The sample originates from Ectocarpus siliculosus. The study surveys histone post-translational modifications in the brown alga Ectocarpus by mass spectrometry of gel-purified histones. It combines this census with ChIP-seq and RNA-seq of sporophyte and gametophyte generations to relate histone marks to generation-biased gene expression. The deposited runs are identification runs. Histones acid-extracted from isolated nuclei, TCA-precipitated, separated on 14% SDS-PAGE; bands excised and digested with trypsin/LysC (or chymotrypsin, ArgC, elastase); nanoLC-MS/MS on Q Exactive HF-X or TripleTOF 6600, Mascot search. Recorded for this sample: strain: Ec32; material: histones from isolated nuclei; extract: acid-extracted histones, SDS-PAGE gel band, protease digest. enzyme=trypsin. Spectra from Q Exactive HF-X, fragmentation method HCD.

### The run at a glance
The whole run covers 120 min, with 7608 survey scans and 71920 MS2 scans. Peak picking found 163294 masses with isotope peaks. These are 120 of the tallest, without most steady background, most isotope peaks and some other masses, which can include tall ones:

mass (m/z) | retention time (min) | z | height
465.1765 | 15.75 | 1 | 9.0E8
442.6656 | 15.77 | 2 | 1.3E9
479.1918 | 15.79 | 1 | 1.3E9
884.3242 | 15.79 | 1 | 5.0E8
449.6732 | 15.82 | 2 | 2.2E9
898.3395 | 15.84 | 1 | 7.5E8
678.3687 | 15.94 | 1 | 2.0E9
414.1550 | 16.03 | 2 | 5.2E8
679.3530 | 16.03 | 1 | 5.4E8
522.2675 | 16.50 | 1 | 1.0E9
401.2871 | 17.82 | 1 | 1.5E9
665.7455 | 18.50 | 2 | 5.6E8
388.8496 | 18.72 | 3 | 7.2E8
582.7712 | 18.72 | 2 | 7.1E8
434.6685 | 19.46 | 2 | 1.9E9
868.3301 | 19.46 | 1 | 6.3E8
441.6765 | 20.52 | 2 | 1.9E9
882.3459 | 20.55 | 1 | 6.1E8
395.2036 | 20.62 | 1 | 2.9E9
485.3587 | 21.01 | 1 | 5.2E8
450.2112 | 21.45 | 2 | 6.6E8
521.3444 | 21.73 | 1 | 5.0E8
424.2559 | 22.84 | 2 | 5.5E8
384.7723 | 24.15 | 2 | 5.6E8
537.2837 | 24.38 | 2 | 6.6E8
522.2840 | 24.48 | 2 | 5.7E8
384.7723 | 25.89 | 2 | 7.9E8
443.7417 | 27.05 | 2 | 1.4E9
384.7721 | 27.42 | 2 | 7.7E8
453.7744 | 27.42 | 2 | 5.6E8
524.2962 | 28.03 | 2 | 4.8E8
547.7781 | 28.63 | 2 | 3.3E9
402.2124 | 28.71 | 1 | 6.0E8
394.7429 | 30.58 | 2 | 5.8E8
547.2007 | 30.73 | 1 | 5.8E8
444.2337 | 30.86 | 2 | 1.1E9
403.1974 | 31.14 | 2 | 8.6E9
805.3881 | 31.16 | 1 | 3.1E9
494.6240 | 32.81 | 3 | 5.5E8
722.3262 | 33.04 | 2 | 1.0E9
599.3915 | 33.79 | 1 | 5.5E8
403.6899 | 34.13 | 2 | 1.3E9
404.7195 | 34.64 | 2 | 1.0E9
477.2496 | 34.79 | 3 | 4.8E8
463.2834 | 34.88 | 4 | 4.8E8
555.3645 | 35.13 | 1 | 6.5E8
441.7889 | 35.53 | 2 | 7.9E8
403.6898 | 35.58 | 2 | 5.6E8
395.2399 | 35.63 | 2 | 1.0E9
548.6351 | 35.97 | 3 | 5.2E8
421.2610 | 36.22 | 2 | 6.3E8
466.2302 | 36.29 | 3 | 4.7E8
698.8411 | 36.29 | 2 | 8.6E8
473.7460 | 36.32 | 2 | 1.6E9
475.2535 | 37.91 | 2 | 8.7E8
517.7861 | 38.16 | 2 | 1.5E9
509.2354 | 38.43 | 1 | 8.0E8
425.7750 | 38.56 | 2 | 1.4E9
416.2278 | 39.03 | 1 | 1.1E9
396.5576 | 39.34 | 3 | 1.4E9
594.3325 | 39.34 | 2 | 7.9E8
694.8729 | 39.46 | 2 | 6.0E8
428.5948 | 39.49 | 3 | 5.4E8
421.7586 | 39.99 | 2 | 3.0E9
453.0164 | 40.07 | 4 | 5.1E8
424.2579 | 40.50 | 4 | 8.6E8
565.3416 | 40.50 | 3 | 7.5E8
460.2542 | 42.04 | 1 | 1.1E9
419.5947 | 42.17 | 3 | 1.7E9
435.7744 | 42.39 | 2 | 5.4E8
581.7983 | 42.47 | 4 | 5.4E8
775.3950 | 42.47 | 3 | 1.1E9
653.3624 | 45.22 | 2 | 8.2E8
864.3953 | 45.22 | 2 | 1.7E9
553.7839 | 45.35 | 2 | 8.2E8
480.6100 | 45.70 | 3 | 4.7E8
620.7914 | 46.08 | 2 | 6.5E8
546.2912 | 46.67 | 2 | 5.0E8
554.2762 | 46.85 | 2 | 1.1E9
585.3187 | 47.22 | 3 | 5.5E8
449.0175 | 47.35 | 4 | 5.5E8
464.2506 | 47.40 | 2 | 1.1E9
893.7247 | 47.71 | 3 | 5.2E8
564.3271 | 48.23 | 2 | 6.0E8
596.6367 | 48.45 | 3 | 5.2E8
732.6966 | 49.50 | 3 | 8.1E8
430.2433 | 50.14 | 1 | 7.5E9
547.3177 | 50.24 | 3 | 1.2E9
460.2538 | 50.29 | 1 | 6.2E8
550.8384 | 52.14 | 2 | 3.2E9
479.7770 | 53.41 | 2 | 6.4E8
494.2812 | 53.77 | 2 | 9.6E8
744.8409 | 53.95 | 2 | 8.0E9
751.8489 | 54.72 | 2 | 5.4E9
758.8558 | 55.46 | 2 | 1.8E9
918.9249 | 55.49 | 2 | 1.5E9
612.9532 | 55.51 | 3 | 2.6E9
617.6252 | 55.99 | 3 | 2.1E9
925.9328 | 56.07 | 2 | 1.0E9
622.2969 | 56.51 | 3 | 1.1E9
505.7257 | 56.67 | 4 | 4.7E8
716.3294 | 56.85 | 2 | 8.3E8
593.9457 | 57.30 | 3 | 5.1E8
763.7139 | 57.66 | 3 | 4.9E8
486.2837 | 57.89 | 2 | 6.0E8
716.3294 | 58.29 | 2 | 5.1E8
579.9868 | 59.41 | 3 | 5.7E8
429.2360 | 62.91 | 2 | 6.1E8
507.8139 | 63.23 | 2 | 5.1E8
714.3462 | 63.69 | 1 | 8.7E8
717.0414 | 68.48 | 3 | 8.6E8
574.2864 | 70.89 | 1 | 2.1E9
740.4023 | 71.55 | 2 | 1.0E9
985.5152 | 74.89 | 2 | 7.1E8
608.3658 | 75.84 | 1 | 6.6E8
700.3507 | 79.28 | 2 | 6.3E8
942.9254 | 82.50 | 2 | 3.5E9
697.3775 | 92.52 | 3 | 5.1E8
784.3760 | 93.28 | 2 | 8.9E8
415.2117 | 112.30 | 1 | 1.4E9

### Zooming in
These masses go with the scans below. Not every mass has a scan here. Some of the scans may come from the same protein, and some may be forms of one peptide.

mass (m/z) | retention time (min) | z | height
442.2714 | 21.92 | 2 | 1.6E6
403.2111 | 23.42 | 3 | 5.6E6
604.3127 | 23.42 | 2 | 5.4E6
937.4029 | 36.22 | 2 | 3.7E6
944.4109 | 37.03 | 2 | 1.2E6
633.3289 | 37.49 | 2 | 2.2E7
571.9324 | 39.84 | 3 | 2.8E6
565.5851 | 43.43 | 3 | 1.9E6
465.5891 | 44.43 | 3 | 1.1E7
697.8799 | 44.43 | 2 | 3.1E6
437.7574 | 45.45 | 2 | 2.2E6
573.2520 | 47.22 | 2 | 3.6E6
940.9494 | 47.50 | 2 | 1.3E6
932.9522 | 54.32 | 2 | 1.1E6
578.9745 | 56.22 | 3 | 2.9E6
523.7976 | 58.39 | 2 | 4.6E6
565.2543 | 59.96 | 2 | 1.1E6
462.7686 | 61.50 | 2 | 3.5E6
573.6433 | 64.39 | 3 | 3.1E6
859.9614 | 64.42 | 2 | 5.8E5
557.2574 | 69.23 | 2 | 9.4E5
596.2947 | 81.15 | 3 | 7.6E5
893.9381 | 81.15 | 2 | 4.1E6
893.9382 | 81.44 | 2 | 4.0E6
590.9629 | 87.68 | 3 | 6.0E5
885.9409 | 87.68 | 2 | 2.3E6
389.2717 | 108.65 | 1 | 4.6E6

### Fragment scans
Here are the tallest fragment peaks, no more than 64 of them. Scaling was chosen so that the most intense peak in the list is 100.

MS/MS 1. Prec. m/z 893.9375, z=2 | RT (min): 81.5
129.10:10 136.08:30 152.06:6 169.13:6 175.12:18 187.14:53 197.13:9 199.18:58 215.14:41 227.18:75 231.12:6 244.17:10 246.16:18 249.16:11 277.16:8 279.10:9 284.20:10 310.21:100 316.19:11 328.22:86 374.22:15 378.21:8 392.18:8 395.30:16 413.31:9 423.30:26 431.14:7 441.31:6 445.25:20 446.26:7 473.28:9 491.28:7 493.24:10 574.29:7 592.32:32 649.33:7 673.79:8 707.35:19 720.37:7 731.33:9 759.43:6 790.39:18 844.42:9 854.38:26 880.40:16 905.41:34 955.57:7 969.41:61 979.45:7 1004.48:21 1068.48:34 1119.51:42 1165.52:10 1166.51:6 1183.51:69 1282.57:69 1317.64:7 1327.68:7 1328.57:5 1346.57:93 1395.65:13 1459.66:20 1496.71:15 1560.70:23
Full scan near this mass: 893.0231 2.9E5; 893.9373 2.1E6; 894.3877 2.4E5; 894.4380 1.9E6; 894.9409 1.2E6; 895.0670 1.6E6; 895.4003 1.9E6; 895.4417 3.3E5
Fragment assignments:
y1	175.12
y2	246.16
y3	374.22
y4	445.25
y5	592.32
y6	707.35
y7	854.38
y8	969.41
y9	1068.48
y10	1183.51
y11	1346.57
y11^2+	673.79
y12	1459.66
y13	1560.70
b2	227.18
b3	328.22
b4	441.31
y7-CH4SO	790.39
y8-CH4SO	905.41
y9-CH4SO	1004.48
y10-CH4SO	1119.51
y11-CH4SO	1282.57
y11-H2O	1328.57
y13-CH4SO	1496.71
b3-H2O	310.21
b4-H2O	423.30
b12-H2O	1395.65
a2	199.18
a4	413.31
int(LT-CO)	187.14
int(LT-H2O)	197.13
int(LT)	215.14
int(IY-CO)	249.16
int(IY)	277.16
int(YD)	279.10
int(IYD)	392.18
immonium Y	136.08
Candidates, best first:
1. ILTIYDVDM[Oxidation]DFAQAR	99%
From: NADH dehydrogenase (Ubiquinone) (NDA, D7FPR2)

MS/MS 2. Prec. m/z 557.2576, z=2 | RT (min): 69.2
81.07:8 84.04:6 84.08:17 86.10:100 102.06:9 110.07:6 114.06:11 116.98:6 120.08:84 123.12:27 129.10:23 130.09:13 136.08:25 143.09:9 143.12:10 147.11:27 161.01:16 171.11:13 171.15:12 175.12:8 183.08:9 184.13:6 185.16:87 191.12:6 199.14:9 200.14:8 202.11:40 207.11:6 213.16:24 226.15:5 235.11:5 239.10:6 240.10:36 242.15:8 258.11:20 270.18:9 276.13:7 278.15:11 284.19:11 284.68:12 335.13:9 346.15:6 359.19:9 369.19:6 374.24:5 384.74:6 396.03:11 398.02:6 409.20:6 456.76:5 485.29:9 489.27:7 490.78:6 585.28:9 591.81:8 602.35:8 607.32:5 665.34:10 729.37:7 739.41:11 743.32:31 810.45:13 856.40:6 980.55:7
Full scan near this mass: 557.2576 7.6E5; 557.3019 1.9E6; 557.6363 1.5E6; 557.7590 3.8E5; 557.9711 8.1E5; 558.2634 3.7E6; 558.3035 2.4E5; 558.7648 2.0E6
Fragment assignments:
y1	147.11
y2	278.15
y3	409.20
y6	743.32
y7	856.40
b1	114.06
b3	258.11
y1-H2O	129.10
y1-NH3	130.09
b2-H2O	183.08
b3-H2O	240.10
int(GNY)	335.13
immonium K-NH3	84.08
immonium L/I	86.10
immonium Y	136.08
Candidates, best first:
1. [Acetyl]-ASGLGNYMMK	99%
From: NADH dehydrogenase (Ubiquinone) (NDA, D7FPR2)

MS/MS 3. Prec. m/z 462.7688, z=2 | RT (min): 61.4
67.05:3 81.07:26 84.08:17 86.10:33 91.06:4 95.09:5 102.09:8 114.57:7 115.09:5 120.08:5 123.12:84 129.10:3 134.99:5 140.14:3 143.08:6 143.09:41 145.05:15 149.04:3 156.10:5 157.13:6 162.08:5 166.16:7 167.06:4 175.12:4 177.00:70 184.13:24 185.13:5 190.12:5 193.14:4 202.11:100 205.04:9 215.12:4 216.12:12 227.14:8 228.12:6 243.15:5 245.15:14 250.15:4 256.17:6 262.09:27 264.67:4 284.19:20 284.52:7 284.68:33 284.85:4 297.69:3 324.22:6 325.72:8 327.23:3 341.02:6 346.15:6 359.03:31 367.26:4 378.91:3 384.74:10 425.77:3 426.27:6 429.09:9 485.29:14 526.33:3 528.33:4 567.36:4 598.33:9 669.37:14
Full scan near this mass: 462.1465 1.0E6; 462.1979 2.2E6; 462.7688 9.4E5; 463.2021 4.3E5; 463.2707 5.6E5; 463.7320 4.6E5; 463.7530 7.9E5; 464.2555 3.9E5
Fragment assignments:
y1	175.12
y4	598.33
y5	669.37
b2	143.08
b3	256.17
a2	115.09
immonium L/I	86.10
immonium F	120.08
Candidates, best first:
1. AAIALYFR	90%
From: NADH dehydrogenase (Ubiquinone) (NDA, D7FPR2)

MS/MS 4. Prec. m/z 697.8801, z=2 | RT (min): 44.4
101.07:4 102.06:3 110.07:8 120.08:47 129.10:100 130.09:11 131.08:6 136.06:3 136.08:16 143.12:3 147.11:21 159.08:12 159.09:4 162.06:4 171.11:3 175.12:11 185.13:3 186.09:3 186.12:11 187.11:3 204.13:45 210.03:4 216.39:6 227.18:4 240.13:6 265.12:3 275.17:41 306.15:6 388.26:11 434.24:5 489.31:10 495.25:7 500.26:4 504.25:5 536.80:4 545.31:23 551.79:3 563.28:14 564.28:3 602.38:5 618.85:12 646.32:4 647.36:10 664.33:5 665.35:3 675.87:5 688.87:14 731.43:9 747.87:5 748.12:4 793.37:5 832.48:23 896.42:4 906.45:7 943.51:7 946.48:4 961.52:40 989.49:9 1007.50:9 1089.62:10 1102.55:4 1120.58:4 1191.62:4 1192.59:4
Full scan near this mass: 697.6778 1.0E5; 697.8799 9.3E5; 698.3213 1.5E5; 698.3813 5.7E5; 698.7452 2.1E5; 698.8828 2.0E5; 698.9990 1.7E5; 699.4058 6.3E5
Fragment assignments:
y1	147.11
y2	204.13
y3	275.17
y4	388.26
y5	489.31
y6	602.38
y7	731.43
y8	832.48
y9	961.52
y10	1089.62
y10^2+	545.31
y11^2+	618.85
y12^2+	647.36
b2	159.08
b3	306.15
b4	434.24
b5	563.28
b6	664.33
b7	793.37
b8	906.45
b9	1007.50
b9^2+	504.25
b10	1120.58
b11	1191.62
y1-H2O	129.10
y1-NH3	130.09
y2-H2O	186.12
y2-NH3	187.11
y9-H2O	943.51
y10-NH3^2+	536.80
b6-H2O	646.32
b9-H2O	989.49
b9-H2O^2+	495.25
b10-H2O^2+	551.79
a2	131.08
parent-H2O^2+	688.87
int(LA)	185.13
immonium E	102.06
immonium F	120.08
Candidates, best first:
1. TGFKETELTLAGK	99%
From: Ferredoxin (Esi_0000_0408, D8LBE9)

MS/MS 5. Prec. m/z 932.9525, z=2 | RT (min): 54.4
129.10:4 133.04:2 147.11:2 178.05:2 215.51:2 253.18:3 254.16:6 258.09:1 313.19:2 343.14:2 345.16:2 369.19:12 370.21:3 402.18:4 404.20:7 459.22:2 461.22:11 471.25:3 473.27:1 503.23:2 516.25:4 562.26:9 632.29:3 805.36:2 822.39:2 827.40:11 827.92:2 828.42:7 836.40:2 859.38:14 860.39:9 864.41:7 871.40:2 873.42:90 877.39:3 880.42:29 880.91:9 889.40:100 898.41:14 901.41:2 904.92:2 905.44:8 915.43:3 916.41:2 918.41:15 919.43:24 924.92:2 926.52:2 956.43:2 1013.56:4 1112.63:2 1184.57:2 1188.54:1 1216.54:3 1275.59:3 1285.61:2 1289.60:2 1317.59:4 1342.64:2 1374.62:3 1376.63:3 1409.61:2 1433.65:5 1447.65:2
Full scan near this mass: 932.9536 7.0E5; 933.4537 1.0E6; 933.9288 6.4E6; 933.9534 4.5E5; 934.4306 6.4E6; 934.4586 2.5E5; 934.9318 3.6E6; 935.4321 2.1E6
Fragment assignments:
y4	473.27
y9	926.52
y10	1013.56
y11	1112.63
b3-H2O	343.14
b13-H2O	1374.62
immonium C(cam)	133.04
Candidates, best first:
1. LSC[Carbamidomethyl]C[Carbamidomethyl]TMVSGPVTVQTKP	90%
From: Ferredoxin (Esi_0000_0408, D8LBE9)

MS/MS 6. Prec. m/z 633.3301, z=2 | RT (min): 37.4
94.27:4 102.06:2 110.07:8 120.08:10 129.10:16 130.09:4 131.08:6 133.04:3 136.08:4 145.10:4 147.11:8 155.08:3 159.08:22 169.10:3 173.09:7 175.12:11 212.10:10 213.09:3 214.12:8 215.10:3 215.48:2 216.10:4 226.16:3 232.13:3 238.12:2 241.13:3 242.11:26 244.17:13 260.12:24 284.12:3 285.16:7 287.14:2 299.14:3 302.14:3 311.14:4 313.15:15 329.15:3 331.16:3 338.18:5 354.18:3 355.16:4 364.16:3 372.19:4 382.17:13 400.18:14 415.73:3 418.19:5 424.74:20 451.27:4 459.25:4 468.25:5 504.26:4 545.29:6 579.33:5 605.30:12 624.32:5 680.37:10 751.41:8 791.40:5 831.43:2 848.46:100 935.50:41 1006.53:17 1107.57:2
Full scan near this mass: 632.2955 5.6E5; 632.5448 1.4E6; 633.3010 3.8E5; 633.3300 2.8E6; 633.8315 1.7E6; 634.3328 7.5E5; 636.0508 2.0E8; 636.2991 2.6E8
Fragment assignments:
y1	175.12
y2	338.18
y3	451.27
y4	579.33
y5	680.37
y6	751.41
y7	848.46
y7^2+	424.74
y8	935.50
y8^2+	468.25
y9	1006.53
y10	1107.57
b2	159.08
b3	260.12
b4	331.16
b5	418.19
y7-H2O^2+	415.73
y8-H2O^2+	459.25
y10-H2O^2+	545.29
b3-H2O	242.11
b4-H2O	313.15
b5-H2O	400.18
a2	131.08
a3	232.13
parent-H2O^2+	624.32
int(TA-CO)	145.10
int(TA-H2O)	155.08
int(PA)	169.10
int(TA)	173.09
immonium Y	136.08
Candidates, best first:
1. TGTASPATQLYR	99%
From: NADH dehydrogenase (Ubiquinone) (NDA, D7FPR2)

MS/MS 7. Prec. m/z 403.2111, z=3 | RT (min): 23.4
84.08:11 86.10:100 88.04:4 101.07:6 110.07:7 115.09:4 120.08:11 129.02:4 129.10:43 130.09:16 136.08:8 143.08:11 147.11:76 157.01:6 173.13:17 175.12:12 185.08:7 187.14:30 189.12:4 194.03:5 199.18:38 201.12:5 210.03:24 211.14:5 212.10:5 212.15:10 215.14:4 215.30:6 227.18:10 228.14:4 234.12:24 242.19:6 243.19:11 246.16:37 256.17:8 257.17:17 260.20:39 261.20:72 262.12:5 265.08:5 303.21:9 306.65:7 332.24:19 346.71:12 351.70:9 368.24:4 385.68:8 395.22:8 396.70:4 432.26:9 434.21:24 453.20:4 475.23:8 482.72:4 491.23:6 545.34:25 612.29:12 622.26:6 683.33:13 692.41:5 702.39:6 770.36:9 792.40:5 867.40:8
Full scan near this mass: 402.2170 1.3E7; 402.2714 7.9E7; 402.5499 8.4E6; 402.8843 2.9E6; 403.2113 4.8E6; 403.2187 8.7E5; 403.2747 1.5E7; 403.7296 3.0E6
Fragment assignments:
y1	175.12
y2	246.16
y4	475.23
y5	612.29
y5^2+	306.65
y6	683.33
y7	770.36
y7^2+	385.68
y8	867.40
y8^2+	434.21
y9^2+	491.23
b2	227.18
y9-NH3^2+	482.72
a2	199.18
int(PSAHND)	622.26
immonium L/I	86.10
immonium D	88.04
immonium H	110.07
Candidates, best first:
1. LLNPSAHNDAR	99%
From: NADH dehydrogenase (Ubiquinone) (NDA, D7FPR2)

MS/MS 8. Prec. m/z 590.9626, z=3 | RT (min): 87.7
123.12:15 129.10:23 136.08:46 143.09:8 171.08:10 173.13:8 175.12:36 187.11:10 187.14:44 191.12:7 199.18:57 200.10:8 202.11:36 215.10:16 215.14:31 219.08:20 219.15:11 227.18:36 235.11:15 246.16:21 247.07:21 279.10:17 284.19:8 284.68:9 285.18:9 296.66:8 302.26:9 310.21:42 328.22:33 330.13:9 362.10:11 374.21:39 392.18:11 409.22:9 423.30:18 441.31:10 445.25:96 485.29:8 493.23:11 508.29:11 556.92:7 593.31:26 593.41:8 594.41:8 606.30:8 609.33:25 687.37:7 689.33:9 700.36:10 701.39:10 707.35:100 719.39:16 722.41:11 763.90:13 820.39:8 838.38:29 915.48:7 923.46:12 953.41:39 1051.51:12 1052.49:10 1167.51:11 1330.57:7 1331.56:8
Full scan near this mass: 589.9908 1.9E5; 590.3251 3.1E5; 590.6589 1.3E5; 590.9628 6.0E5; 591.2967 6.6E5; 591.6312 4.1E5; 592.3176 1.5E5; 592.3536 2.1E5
Compared with scan 1, this peptide measures about 15.99 Da lighter. The peaks in common include scan 1's b2, b3, b4, y1, y2, y3, y4 and y6. Shifted by that mass: scan 1's y7 to 838.38, y8 to 953.41, y9 to 1052.49, y10 to 1167.51, y11 to 1330.57.
Fragment assignments:
y1	175.12
y2	246.16
y3	374.21
y4	445.25
y5^2+	296.66
y6	707.35
y7	838.38
y8	953.41
y9	1052.49
y10	1167.51
y11	1330.57
b2	227.18
b3	328.22
b4	441.31
b6	719.39
b3-H2O	310.21
b4-H2O	423.30
b6-H2O	701.39
b8-H2O	915.48
a2	199.18
int(DV-CO)	187.11
int(LT-CO)	187.14
int(AQ)	200.10
int(DV)	215.10
int(LT)	215.14
int(DM-CO)	219.08
int(DM)	247.07
int(YD)	279.10
int(DVD)	330.13
int(DMD)	362.10
int(IYD)	392.18
int(TIYD)	493.23
immonium Y	136.08
Candidates, best first:
1. ILTIYDVDMDFAQAR	99%
From: NADH dehydrogenase (Ubiquinone) (NDA, D7FPR2)

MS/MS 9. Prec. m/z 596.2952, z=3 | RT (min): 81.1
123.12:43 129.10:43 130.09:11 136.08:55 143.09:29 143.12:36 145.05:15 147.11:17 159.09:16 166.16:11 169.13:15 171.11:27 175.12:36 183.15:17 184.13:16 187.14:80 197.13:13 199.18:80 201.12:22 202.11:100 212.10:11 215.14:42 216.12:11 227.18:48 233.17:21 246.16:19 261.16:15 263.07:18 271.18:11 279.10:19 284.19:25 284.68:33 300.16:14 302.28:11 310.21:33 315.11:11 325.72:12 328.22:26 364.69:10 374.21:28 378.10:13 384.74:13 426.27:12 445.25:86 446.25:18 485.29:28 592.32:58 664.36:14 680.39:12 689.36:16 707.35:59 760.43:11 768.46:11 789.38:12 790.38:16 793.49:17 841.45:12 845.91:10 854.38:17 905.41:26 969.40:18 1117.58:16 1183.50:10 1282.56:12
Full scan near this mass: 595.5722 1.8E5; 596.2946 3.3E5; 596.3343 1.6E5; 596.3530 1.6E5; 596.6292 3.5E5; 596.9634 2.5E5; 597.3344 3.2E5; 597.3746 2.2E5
The same neutral mass as scan 1, at another charge and at about the same time. Recurring here: that scan's y1, y2, y3, y4, y5, y6, y7 and y10.
Fragment assignments:
y1	175.12
y2	246.16
y3	374.21
y4	445.25
y5	592.32
y6	707.35
y7	854.38
y10	1183.50
b2	227.18
b3	328.22
y7-CH4SO	790.38
y8-CH4SO	905.41
y11-CH4SO	1282.56
b3-H2O	310.21
a2	199.18
int(DM[Oxidation]D)	378.10
immonium Y	136.08
Candidates, best first:
1. ILTIYDVDM[Oxidation]DFAQAR	99%
From: NADH dehydrogenase (Ubiquinone) (NDA, D7FPR2)

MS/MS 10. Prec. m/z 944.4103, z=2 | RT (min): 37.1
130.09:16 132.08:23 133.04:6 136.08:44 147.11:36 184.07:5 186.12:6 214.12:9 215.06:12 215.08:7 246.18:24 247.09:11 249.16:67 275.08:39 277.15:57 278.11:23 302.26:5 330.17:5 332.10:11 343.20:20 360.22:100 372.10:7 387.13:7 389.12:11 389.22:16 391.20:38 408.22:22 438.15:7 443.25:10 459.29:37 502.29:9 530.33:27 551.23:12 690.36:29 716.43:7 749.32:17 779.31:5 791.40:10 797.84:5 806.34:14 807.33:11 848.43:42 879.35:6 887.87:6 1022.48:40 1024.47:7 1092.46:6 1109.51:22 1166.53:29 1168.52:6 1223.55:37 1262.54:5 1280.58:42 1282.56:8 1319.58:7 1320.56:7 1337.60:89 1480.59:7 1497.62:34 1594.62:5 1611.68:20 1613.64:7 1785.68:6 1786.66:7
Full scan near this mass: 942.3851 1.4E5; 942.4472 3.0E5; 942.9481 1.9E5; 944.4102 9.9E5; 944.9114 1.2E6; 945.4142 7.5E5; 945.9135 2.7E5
Fragment assignments:
y1	147.11
y2	246.18
y3	360.22
y4	459.29
y5	530.33
y6	690.36
y8	848.43
y9	1022.48
y10	1109.51
y11	1166.53
y12	1223.55
y13	1280.58
y14	1337.60
y15	1497.62
y15^2+	749.32
y16	1611.68
y16^2+	806.34
y17^2+	887.87
b2	277.15
b3	391.20
b4	551.23
b8	779.31
y1-NH3	130.09
y3-NH3	343.20
y14-H2O	1319.58
y14-NH3	1320.56
y15-NH3	1480.59
y17-NH3^2+	879.35
a2	249.16
int(VN-CO)	186.12
int(VN)	214.12
int(NC[Carbamidomethyl]-CO)	247.09
int(NC[Carbamidomethyl])	275.08
int(YN)	278.11
int(NC[Carbamidomethyl]G)	332.10
int(NC[Carbamidomethyl]GG)	389.12
int(YNC[Carbamidomethyl])	438.15
immonium C(cam)	133.04
immonium Y	136.08
Candidates, best first:
1. IYNC[Carbamidomethyl]GGGGSC[Propionamide]GTC[Carbamidomethyl]AVNVK	90%
From: Ferredoxin (Esi_0000_0408, D8LBE9)

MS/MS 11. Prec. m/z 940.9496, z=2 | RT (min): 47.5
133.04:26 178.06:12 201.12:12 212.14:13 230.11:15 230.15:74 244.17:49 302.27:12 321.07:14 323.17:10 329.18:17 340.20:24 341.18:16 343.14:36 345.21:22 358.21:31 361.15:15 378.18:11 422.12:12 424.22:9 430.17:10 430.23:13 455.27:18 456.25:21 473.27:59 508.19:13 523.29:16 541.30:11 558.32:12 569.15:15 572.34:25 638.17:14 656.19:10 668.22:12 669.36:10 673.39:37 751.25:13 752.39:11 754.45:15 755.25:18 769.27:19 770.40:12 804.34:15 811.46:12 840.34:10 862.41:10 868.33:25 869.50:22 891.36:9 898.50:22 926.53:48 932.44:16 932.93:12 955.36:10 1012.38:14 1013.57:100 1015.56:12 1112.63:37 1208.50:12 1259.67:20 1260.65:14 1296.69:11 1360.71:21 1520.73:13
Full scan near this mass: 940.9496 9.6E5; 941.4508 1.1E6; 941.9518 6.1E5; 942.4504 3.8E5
Compared with scan 5, this peptide measures about 15.99 Da heavier. The peaks in common include scan 5's y4, y9, y10 and y11.
Fragment assignments:
y2	244.17
y3	345.21
y4	473.27
y5	572.34
y6	673.39
y8	869.50
y9	926.53
y10	1013.57
y11	1112.63
y12	1259.67
y13	1360.71
y14	1520.73
b2	201.12
b3	361.15
b6	769.27
b7	868.33
b8	955.36
b9	1012.38
b11	1208.50
y4-H2O	455.27
y4-NH3	456.25
y7-H2O	754.45
b3-H2O	343.14
b6-H2O	751.25
a7	840.34
parent-NH3^2+	932.44
int(TK-H2O)	212.14
int(QT)	230.11
int(TK)	230.15
int(C[Carbamidomethyl]C[Carbamidomethyl])	321.07
int(TVQ)	329.18
int(QTK-H2O)	340.20
int(VSGP)	341.18
int(QTK)	358.21
int(C[Carbamidomethyl]C[Carbamidomethyl]T)	422.12
int(TVQT)	430.23
int(C[Carbamidomethyl]TM[Oxidation]V)	508.19
int(C[Carbamidomethyl]C[Carbamidomethyl]TM[Oxidation])	569.15
immonium C(cam)	133.04
Candidates, best first:
1. LSC[Carbamidomethyl]C[Carbamidomethyl]TM[Oxidation]VSGPVTVQTKP	99%
From: Ferredoxin (Esi_0000_0408, D8LBE9)

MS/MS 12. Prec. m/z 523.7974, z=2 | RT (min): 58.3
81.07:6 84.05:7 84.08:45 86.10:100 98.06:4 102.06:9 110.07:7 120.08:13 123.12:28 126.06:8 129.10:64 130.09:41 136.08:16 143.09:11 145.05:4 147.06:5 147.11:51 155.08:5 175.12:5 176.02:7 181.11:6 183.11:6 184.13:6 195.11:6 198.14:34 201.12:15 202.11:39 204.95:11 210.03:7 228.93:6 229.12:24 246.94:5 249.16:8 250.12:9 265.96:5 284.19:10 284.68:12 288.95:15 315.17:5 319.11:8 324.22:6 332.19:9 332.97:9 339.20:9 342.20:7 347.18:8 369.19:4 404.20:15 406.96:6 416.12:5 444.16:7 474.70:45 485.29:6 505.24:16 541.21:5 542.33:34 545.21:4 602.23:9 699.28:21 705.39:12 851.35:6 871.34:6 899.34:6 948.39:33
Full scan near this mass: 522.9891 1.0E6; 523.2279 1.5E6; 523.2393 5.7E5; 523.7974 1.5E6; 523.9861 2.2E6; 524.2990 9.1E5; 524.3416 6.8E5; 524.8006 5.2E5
Fragment assignments:
y1	147.11
y3	332.19
y5	542.33
y6	705.39
b2	229.12
b3	342.20
y1-H2O	129.10
y1-NH3	130.09
y3-NH3	315.17
a2	201.12
int(PLQ)	339.20
immonium Q-NH3	84.05
immonium K-NH3	84.08
immonium L/I	86.10
immonium Y	136.08
Candidates, best first:
1. IDIYPLQGK	99%
From: Ferredoxin (Esi_0000_0408, D8LBE9)

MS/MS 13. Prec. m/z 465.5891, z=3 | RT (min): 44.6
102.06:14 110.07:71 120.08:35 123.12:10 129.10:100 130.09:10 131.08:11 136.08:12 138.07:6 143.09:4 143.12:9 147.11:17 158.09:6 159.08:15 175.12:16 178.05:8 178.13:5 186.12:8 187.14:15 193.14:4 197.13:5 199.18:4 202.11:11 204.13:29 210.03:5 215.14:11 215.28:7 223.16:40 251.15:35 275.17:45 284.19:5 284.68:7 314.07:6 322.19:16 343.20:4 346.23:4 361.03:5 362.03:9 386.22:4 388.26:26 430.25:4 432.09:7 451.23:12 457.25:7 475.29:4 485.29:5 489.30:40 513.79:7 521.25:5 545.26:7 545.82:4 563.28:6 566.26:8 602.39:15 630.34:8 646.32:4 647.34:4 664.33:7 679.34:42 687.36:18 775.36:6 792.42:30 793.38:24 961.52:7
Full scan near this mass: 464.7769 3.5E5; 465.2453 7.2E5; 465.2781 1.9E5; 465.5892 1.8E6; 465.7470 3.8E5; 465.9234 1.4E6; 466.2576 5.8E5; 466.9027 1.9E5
The same neutral mass as scan 4, in a different charge state and at about the same time. Shared peaks include that scan's b7, y1, y2, y3, y4, y5, y6 and y9.
Fragment assignments:
y1	147.11
y2	204.13
y3	275.17
y4	388.26
y5	489.30
y6	602.39
y9	961.52
b2	159.08
b5	563.28
b6	664.33
b7	793.38
y1-H2O	129.10
y1-NH3	130.09
y2-H2O	186.12
b6-H2O	646.32
b7-H2O	775.36
a2	131.08
int(TLAG)	343.20
immonium E	102.06
immonium F	120.08
Candidates, best first:
1. TGFKETELTLAGK	99%
From: Ferredoxin (Esi_0000_0408, D8LBE9)
Apparently also in the isolation window: HLLDEFR, 2+, precursor 465.25. Ions: y1 175.12, b2 251.15, y2 322.19, y3 451.23, y4 566.26, y5 679.34, y6 792.42

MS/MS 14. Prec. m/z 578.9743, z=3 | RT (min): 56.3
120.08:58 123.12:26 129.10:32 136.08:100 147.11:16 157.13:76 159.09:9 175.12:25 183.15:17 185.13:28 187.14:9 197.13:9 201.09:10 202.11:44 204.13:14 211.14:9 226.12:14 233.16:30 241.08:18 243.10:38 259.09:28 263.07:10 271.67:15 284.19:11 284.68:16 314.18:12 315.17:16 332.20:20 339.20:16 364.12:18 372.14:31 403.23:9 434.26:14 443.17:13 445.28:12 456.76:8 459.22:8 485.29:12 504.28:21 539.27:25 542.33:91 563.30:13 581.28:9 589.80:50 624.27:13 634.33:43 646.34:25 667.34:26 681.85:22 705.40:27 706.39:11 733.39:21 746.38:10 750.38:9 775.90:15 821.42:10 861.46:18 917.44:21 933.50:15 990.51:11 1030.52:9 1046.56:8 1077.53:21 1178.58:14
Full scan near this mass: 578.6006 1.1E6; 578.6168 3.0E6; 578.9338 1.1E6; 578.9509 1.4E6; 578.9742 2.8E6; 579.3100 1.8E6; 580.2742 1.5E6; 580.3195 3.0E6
Against scan 12, this peptide measures about 688.32 Da heavier. Recurring here: scan 12's y1, y3, y5 and y6. Moved by the same mass: scan 12's b2 to 917.44 (b8 here), b3 to 1030.52 (b9 here).
Fragment assignments:
y1	147.11
y2	204.13
y3	332.20
y4	445.28
y5	542.33
y5^2+	271.67
y6	705.40
y8	933.50
y13^2+	775.90
b2	185.13
b8	917.44
b8^2+	459.22
b9	1030.52
y1-H2O	129.10
y3-H2O	314.18
y3-NH3	315.17
a2	157.13
int(PLQ)	339.20
immonium Y	136.08
Candidates, best first:
1. ALM[Oxidation]DNKIDIYPLQGK	99%
From: Ferredoxin (Esi_0000_0408, D8LBE9)
Apparently also in the isolation window: FITM[Oxidation]DPQAM[Oxidation]YTIDR, 3+, precursor 578.60. Ions: y1 175.12, y3 403.23, y4 504.28, b5 624.27, y5 667.34

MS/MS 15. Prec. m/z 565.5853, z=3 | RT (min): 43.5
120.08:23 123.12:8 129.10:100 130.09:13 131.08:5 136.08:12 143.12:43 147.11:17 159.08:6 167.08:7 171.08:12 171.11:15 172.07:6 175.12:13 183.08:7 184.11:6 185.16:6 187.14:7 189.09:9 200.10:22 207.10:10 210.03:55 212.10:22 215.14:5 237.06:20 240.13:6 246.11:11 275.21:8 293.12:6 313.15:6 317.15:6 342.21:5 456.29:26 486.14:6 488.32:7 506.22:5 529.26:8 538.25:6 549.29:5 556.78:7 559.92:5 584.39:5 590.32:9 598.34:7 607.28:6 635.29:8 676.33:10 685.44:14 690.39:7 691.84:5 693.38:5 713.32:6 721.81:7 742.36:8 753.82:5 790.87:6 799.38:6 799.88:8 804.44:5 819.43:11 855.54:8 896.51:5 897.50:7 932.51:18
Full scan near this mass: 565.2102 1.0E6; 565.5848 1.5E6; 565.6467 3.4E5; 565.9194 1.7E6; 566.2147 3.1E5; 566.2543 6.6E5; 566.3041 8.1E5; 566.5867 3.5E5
Fragment assignments:
y2	207.10
b2	171.11
b5	529.26
b6	676.33
b10^2+	607.28
y2-H2O	189.09
y3-H2O	246.11
y4-H2O	317.15
y13-H2O^2+	753.82
a2	143.12
parent-NH3^3+	559.92
immonium F	120.08
Candidates, best first:
1. AVKDDFM[Oxidation]DKFM[Oxidation]AGTS	75%
From: NADH dehydrogenase (Ubiquinone) (NDA, D7FPR2), if the peptide is right

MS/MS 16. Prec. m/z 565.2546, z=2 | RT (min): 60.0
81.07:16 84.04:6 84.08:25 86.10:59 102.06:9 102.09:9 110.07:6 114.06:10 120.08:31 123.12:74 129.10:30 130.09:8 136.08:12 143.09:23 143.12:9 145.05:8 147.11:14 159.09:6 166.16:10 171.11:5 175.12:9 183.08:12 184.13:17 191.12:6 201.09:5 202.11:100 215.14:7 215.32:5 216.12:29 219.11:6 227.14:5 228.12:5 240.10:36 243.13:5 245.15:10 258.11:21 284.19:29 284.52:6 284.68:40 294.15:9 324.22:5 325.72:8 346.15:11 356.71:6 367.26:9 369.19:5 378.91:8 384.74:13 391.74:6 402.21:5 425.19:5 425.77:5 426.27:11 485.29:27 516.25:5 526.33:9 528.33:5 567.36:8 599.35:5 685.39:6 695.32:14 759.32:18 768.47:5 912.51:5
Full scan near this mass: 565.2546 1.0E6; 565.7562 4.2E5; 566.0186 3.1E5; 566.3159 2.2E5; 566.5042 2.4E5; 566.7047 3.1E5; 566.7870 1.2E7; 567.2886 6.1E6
Against scan 2, the neutral mass is about 15.99 Da heavier. Recurring here: scan 2's b1, b3 and y1. Shifted by that mass: that scan's y2 to 294.15, y3 to 425.19, y6 to 759.32.
Fragment assignments:
y1	147.11
y2	294.15
y3	425.19
y6	759.32
b1	114.06
b2	201.09
b3	258.11
y1-H2O	129.10
y1-NH3	130.09
y6-CH4SO	695.32
b2-H2O	183.08
b3-H2O	240.10
immonium K-NH3	84.08
immonium L/I	86.10
immonium Y	136.08
Candidates, best first:
1. [Acetyl]-ASGLGNYMM[Oxidation]K	90%
2. [Acetyl]-ASGLGNYM[Oxidation]MK	10%
Positional isomers that this scan does not fully resolve.
From: NADH dehydrogenase (Ubiquinone) (NDA, D7FPR2)

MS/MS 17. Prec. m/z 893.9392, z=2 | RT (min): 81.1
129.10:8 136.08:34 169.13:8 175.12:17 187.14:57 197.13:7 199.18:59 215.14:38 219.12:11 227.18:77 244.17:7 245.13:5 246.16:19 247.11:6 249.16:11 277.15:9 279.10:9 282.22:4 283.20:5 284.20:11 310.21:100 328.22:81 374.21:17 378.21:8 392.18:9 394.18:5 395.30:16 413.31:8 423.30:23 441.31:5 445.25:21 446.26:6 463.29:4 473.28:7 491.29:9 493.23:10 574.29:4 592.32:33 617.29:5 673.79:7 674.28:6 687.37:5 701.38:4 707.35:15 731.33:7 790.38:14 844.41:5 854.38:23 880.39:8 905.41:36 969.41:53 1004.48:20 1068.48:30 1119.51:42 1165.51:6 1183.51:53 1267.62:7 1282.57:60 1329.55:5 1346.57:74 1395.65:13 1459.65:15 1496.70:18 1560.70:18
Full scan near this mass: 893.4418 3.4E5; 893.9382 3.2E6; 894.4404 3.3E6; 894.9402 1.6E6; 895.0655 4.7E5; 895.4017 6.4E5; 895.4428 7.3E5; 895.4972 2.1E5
Same neutral mass as scan 9, at another charge and at about the same time. Recurring here: scan 9's y1, y2, y3, y4, y5, y6, y7 and y10.
Fragment assignments:
y1	175.12
y2	246.16
y3	374.21
y4	445.25
y5	592.32
y6	707.35
y7	854.38
y8	969.41
y9	1068.48
y10	1183.51
y11	1346.57
y11^2+	673.79
y12	1459.65
y13	1560.70
b2	227.18
b3	328.22
b4	441.31
y7-CH4SO	790.38
y8-CH4SO	905.41
y9-CH4SO	1004.48
y10-CH4SO	1119.51
y11-CH4SO	1282.57
y11-NH3	1329.55
y13-CH4SO	1496.70
b3-H2O	310.21
b4-H2O	423.30
b12-H2O	1395.65
a2	199.18
a4	413.31
int(LT-CO)	187.14
int(LT-H2O)	197.13
int(LT)	215.14
int(IY-CO)	249.16
int(IY)	277.15
int(YD)	279.10
int(IYD)	392.18
immonium Y	136.08
Candidates, best first:
1. ILTIYDVDM[Oxidation]DFAQAR	99%
From: NADH dehydrogenase (Ubiquinone) (NDA, D7FPR2)

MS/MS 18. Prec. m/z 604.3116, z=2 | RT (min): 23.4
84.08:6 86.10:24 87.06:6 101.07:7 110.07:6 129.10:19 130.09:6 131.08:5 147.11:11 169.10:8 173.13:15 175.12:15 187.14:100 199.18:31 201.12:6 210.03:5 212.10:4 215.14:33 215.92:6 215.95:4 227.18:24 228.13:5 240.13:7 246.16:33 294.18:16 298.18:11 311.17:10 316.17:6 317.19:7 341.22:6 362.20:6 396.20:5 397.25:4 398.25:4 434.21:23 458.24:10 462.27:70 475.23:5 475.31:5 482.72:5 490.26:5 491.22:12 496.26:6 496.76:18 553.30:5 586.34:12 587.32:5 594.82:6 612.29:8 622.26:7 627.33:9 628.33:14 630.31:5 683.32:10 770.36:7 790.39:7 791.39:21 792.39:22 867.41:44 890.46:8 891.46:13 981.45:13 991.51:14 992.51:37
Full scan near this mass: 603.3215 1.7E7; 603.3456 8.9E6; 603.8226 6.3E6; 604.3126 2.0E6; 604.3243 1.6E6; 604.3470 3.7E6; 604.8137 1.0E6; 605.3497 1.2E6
The same neutral mass as scan 7, at another charge and at about the same time. Recurring here: scan 7's y2, y4, y5, y6, y7, y8, y8^2+ and y9^2+.
Fragment assignments:
y1	175.12
y2	246.16
y4	475.23
y5	612.29
y6	683.32
y7	770.36
y8	867.41
y8^2+	434.21
y9	981.45
y9^2+	491.22
b2	227.18
b3	341.22
y9-NH3^2+	482.72
a2	199.18
immonium L/I	86.10
immonium N	87.06
immonium H	110.07
Candidates, best first:
1. LLNPSAHNDAR	99%
From: NADH dehydrogenase (Ubiquinone) (NDA, D7FPR2)

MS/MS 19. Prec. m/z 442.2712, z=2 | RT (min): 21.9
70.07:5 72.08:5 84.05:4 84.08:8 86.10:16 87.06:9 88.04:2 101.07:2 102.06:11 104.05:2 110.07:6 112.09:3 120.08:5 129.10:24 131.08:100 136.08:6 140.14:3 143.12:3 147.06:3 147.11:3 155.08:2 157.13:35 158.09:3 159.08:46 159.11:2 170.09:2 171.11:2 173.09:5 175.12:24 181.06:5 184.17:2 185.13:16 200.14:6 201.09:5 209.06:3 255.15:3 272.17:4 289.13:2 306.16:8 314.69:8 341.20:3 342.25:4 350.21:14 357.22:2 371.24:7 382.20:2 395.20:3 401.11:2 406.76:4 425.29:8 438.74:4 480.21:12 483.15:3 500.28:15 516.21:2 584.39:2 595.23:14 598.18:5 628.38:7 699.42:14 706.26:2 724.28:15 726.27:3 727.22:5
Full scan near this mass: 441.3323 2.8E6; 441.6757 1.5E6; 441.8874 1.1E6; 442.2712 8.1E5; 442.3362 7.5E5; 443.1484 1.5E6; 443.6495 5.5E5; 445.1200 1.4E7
Fragment assignments:
y1	175.12
y2	272.17
y3	371.24
y4	500.28
y5	628.38
y5^2+	314.69
y6	699.42
y6^2+	350.21
y7^2+	406.76
b2	185.13
y1-NH3	158.09
y2-NH3	255.15
a2	157.13
int(KEV)	357.22
immonium P	70.07
immonium V	72.08
immonium E-H2O	84.05
immonium K-NH3	84.08
immonium L/I	86.10
immonium E	102.06
immonium R-NH3	112.09
Candidates, best first:
1. AIAKEVPR	99%
From: NADH dehydrogenase (Ubiquinone) (NDA, D7FPR2)

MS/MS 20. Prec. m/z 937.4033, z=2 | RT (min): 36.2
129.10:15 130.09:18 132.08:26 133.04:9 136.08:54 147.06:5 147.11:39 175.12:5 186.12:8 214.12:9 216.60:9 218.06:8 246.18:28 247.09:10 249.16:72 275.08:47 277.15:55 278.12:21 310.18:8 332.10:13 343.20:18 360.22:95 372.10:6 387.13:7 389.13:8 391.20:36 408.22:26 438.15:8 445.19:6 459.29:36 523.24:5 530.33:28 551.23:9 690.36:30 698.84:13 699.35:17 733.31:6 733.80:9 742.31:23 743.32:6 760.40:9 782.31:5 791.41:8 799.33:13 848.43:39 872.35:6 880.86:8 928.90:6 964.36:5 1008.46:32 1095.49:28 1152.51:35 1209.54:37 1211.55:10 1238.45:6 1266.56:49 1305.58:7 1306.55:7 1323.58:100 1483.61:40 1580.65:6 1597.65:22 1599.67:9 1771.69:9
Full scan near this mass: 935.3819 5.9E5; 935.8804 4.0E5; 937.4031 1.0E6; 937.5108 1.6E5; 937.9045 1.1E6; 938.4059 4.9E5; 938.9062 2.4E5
Relative to scan 10, the neutral mass is about 14.01 Da lighter. The peaks in common include scan 10's b4, y1, y2, y3, y4, y5, y6 and y8. Moved by the same mass: that scan's y9 to 1008.46, y10 to 1095.49, y11 to 1152.51, y12 to 1209.54, y13 to 1266.56.
Fragment assignments:
y1	147.11
y2	246.18
y3	360.22
y4	459.29
y5	530.33
y6	690.36
y7	791.41
y8	848.43
y9	1008.46
y10	1095.49
y11	1152.51
y12	1209.54
y13	1266.56
y14	1323.58
y15	1483.61
y15^2+	742.31
y16	1597.65
y16^2+	799.33
y17^2+	880.86
b2	277.15
b3	391.20
b4	551.23
y1-H2O	129.10
y1-NH3	130.09
y3-NH3	343.20
y14-NH3	1306.55
y15-H2O^2+	733.31
y17-NH3^2+	872.35
a2	249.16
parent-NH3^2+	928.90
int(VN-CO)	186.12
int(VN)	214.12
int(C[Carbamidomethyl]G)	218.06
int(NC[Carbamidomethyl]-CO)	247.09
int(NC[Carbamidomethyl])	275.08
int(YN)	278.12
int(NC[Carbamidomethyl]G)	332.10
int(NC[Carbamidomethyl]GG)	389.13
immonium C(cam)	133.04
immonium Y	136.08
y15-H2O^2+ 13C	733.80
Candidates, best first:
1. IYNC[Carbamidomethyl]GGGGSC[Carbamidomethyl]GTC[Carbamidomethyl]AVNVK	99%
From: Ferredoxin (Esi_0000_0408, D8LBE9)

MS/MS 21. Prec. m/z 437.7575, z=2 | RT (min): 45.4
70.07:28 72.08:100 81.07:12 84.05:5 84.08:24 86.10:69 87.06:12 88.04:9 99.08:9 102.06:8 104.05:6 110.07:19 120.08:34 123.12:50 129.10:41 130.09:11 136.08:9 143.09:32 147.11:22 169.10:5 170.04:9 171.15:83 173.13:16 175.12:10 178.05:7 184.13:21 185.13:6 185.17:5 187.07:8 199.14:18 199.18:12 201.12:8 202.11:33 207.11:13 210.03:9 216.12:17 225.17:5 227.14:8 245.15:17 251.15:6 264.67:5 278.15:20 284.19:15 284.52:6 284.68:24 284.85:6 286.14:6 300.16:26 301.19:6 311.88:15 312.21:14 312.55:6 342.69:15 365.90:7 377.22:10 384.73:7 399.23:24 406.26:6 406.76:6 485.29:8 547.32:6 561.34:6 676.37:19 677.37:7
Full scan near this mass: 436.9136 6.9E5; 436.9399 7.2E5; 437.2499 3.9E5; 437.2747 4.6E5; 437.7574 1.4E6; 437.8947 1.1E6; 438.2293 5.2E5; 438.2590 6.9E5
Fragment assignments:
y1	147.11
y2	278.15
y3	377.22
y5	561.34
y6	676.37
b2	199.14
y1-H2O	129.10
y1-NH3	130.09
a2	171.15
int(VDA)	286.14
int(DAL)	300.16
int(VDAL)	399.23
immonium V	72.08
immonium K-NH3	84.08
immonium L/I	86.10
immonium D	88.04
immonium M	104.05
Candidates, best first:
1. VVDALVMK	99%
From: NADH dehydrogenase (Ubiquinone) (NDA, D7FPR2)

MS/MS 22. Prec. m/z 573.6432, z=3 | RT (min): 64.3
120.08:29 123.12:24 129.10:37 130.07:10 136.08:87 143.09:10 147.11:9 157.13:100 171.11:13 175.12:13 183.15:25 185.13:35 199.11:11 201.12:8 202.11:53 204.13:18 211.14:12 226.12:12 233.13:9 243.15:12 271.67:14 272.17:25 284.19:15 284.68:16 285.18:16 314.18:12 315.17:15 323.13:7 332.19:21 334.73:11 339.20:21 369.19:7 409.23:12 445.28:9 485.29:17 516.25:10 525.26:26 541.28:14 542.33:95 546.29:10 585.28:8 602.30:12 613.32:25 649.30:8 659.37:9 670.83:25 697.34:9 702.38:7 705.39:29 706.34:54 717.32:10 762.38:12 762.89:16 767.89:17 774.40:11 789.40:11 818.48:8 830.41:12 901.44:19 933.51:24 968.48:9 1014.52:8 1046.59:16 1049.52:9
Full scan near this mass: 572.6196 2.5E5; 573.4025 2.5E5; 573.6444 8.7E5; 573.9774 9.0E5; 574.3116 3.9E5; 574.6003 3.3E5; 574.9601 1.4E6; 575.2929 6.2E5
Relative to scan 14, the neutral mass is about 15.99 Da lighter. Shared peaks include scan 14's y1, y2, y3, y4, y5, y5^2+, y6 and y8. Moved by the same mass: scan 14's b8 to 901.44, b9 to 1014.52.
Fragment assignments:
y1	147.11
y2	204.13
y3	332.19
y4	445.28
y5	542.33
y5^2+	271.67
y6	705.39
y7	818.48
y8	933.51
y9	1046.59
y12^2+	702.38
b2	185.13
b8	901.44
b9	1014.52
y1-H2O	129.10
y3-H2O	314.18
y3-NH3	315.17
a2	157.13
int(PL-CO)	183.15
int(PL)	211.14
int(NK)	243.15
int(PLQ)	339.20
immonium Y	136.08
Candidates, best first:
1. ALMDNKIDIYPLQGK	99%
From: Ferredoxin (Esi_0000_0408, D8LBE9)

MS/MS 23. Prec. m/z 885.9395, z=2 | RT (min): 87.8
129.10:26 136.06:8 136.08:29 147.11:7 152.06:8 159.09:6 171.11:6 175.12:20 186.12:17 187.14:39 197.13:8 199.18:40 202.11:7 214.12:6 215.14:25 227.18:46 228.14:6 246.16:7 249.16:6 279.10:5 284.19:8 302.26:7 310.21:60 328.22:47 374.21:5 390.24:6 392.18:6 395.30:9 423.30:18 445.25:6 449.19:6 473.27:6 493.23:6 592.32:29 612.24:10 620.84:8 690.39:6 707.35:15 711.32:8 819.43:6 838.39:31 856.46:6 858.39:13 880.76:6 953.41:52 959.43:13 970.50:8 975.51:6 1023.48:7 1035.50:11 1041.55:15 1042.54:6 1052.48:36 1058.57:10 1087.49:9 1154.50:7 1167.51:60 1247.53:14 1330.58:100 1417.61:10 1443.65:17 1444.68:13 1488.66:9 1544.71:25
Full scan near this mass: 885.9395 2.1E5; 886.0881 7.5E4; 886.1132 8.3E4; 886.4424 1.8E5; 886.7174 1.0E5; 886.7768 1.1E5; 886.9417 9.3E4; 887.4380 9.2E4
Same neutral mass as scan 8, at another charge and at about the same time. The peaks in common include scan 8's y3, y4, y6, y7, y8, y9, y10 and y11.
Fragment assignments:
y1	175.12
y2	246.16
y3	374.21
y4	445.25
y5	592.32
y6	707.35
y7	838.39
y8	953.41
y9	1052.48
y10	1167.51
y11	1330.58
y12	1443.65
y13	1544.71
b2	227.18
b3	328.22
b3-H2O	310.21
b4-H2O	423.30
a2	199.18
int(LT-CO)	187.14
int(LT-H2O)	197.13
int(LT)	215.14
int(YD)	279.10
int(IYD)	392.18
int(TIYD)	493.23
immonium Y	136.08
Candidates, best first:
1. ILTIYDVDMDFAQAR	99%
From: NADH dehydrogenase (Ubiquinone) (NDA, D7FPR2)

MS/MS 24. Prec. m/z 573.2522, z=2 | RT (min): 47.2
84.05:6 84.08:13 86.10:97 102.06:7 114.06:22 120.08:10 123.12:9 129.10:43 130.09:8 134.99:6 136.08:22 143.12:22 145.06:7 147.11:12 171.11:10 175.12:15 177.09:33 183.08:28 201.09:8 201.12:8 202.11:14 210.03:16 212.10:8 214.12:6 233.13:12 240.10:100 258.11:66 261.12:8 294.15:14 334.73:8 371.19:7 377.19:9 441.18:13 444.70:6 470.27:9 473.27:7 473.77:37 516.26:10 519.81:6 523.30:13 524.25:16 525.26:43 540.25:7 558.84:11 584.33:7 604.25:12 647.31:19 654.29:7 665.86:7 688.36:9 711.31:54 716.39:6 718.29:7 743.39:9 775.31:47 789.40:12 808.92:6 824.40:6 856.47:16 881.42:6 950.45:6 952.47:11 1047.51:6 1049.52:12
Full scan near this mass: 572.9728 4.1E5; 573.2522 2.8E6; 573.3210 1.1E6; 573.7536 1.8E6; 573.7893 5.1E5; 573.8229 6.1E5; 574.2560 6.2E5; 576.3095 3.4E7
Compared with scan 16, the neutral mass is about 16.00 Da heavier. Recurring here: that scan's b1, b2, b3, y1 and y2. Shifted by that mass: scan 16's y3 to 441.18, y6 to 775.31.
Fragment assignments:
y1	147.11
y2	294.15
y3	441.18
y4	604.25
y5	718.29
y6	775.31
y7^2+	444.70
b1	114.06
b2	201.09
b3	258.11
b4	371.19
y1-H2O	129.10
y1-NH3	130.09
y3-CH4SO	377.19
y4-CH4SO	540.25
y5-CH4SO	654.29
y6-CH4SO	711.31
y7-CH4SO	824.40
y8-CH4SO	881.42
b2-H2O	183.08
b3-H2O	240.10
b6-H2O	524.25
int(GL-CO)	143.12
int(SG)	145.06
int(GL)	171.11
immonium K-NH3	84.08
immonium L/I	86.10
immonium Y	136.08
Candidates, best first:
1. [Acetyl]-ASGLGNYM[Oxidation]M[Oxidation]K	99%
From: NADH dehydrogenase (Ubiquinone) (NDA, D7FPR2)

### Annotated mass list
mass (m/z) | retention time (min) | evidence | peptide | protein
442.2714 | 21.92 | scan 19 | AIAKEVPR | NDA
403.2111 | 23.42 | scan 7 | LLNPSAHNDAR | NDA
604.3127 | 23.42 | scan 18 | LLNPSAHNDAR | NDA
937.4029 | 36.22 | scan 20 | IYNC[Carbamidomethyl]GGGGSC[Carbamidomethyl]GTC[Carbamidomethyl]AVNVK | Ferredoxin (D8LBE9)
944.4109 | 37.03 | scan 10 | IYNC[Carbamidomethyl]GGGGSC[Propionamide]GTC[Carbamidomethyl]AVNVK | Ferredoxin (D8LBE9)
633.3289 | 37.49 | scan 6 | TGTASPATQLYR | NDA
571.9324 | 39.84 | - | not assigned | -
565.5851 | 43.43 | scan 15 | AVKDDFM[Oxidation]DKFM[Oxidation]AGTS (uncertain) | NDA, if the peptide is right
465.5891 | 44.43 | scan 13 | TGFKETELTLAGK | Ferredoxin (D8LBE9)
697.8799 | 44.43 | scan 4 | TGFKETELTLAGK | Ferredoxin (D8LBE9)
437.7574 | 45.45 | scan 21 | VVDALVMK | NDA
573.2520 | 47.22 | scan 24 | [Acetyl]-ASGLGNYM[Oxidation]M[Oxidation]K | NDA
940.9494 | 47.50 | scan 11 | LSC[Carbamidomethyl]C[Carbamidomethyl]TM[Oxidation]VSGPVTVQTKP | Ferredoxin (D8LBE9)
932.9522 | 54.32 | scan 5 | LSC[Carbamidomethyl]C[Carbamidomethyl]TMVSGPVTVQTKP | Ferredoxin (D8LBE9)
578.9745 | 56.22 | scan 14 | ALM[Oxidation]DNKIDIYPLQGK | Ferredoxin (D8LBE9)
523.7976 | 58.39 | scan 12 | IDIYPLQGK | Ferredoxin (D8LBE9)
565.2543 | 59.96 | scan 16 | [Acetyl]-ASGLGNYMM[Oxidation]K (site uncertain) | NDA
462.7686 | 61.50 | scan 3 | AAIALYFR | NDA
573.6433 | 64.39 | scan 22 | ALMDNKIDIYPLQGK | Ferredoxin (D8LBE9)
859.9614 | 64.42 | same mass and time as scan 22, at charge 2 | ALMDNKIDIYPLQGK | Ferredoxin (D8LBE9)
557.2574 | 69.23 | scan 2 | [Acetyl]-ASGLGNYMMK | NDA
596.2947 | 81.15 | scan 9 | ILTIYDVDM[Oxidation]DFAQAR | NDA
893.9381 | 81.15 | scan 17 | ILTIYDVDM[Oxidation]DFAQAR | NDA
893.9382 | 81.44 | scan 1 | ILTIYDVDM[Oxidation]DFAQAR | NDA
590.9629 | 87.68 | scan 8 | ILTIYDVDMDFAQAR | NDA
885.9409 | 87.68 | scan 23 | ILTIYDVDMDFAQAR | NDA
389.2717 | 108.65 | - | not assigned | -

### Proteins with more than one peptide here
- Scans 1, 2, 3, 6, 7, 8, 9, 16, 17, 18, 19, 21, 23 and 24: 7 peptides of NADH dehydrogenase (Ubiquinone) (NDA, D7FPR2). These scans cover residues 2-11, 18-60, 70-77 and 98-108 of its 123 residues. Scan 15 may belong here too.
- Scans 4, 5, 10, 11, 12, 13, 14, 20 and 22: 5 peptides of Ferredoxin (Esi_0000_0408, D8LBE9). These scans cover residues 65-77, 83-115 and 143-159 of its 159 residues.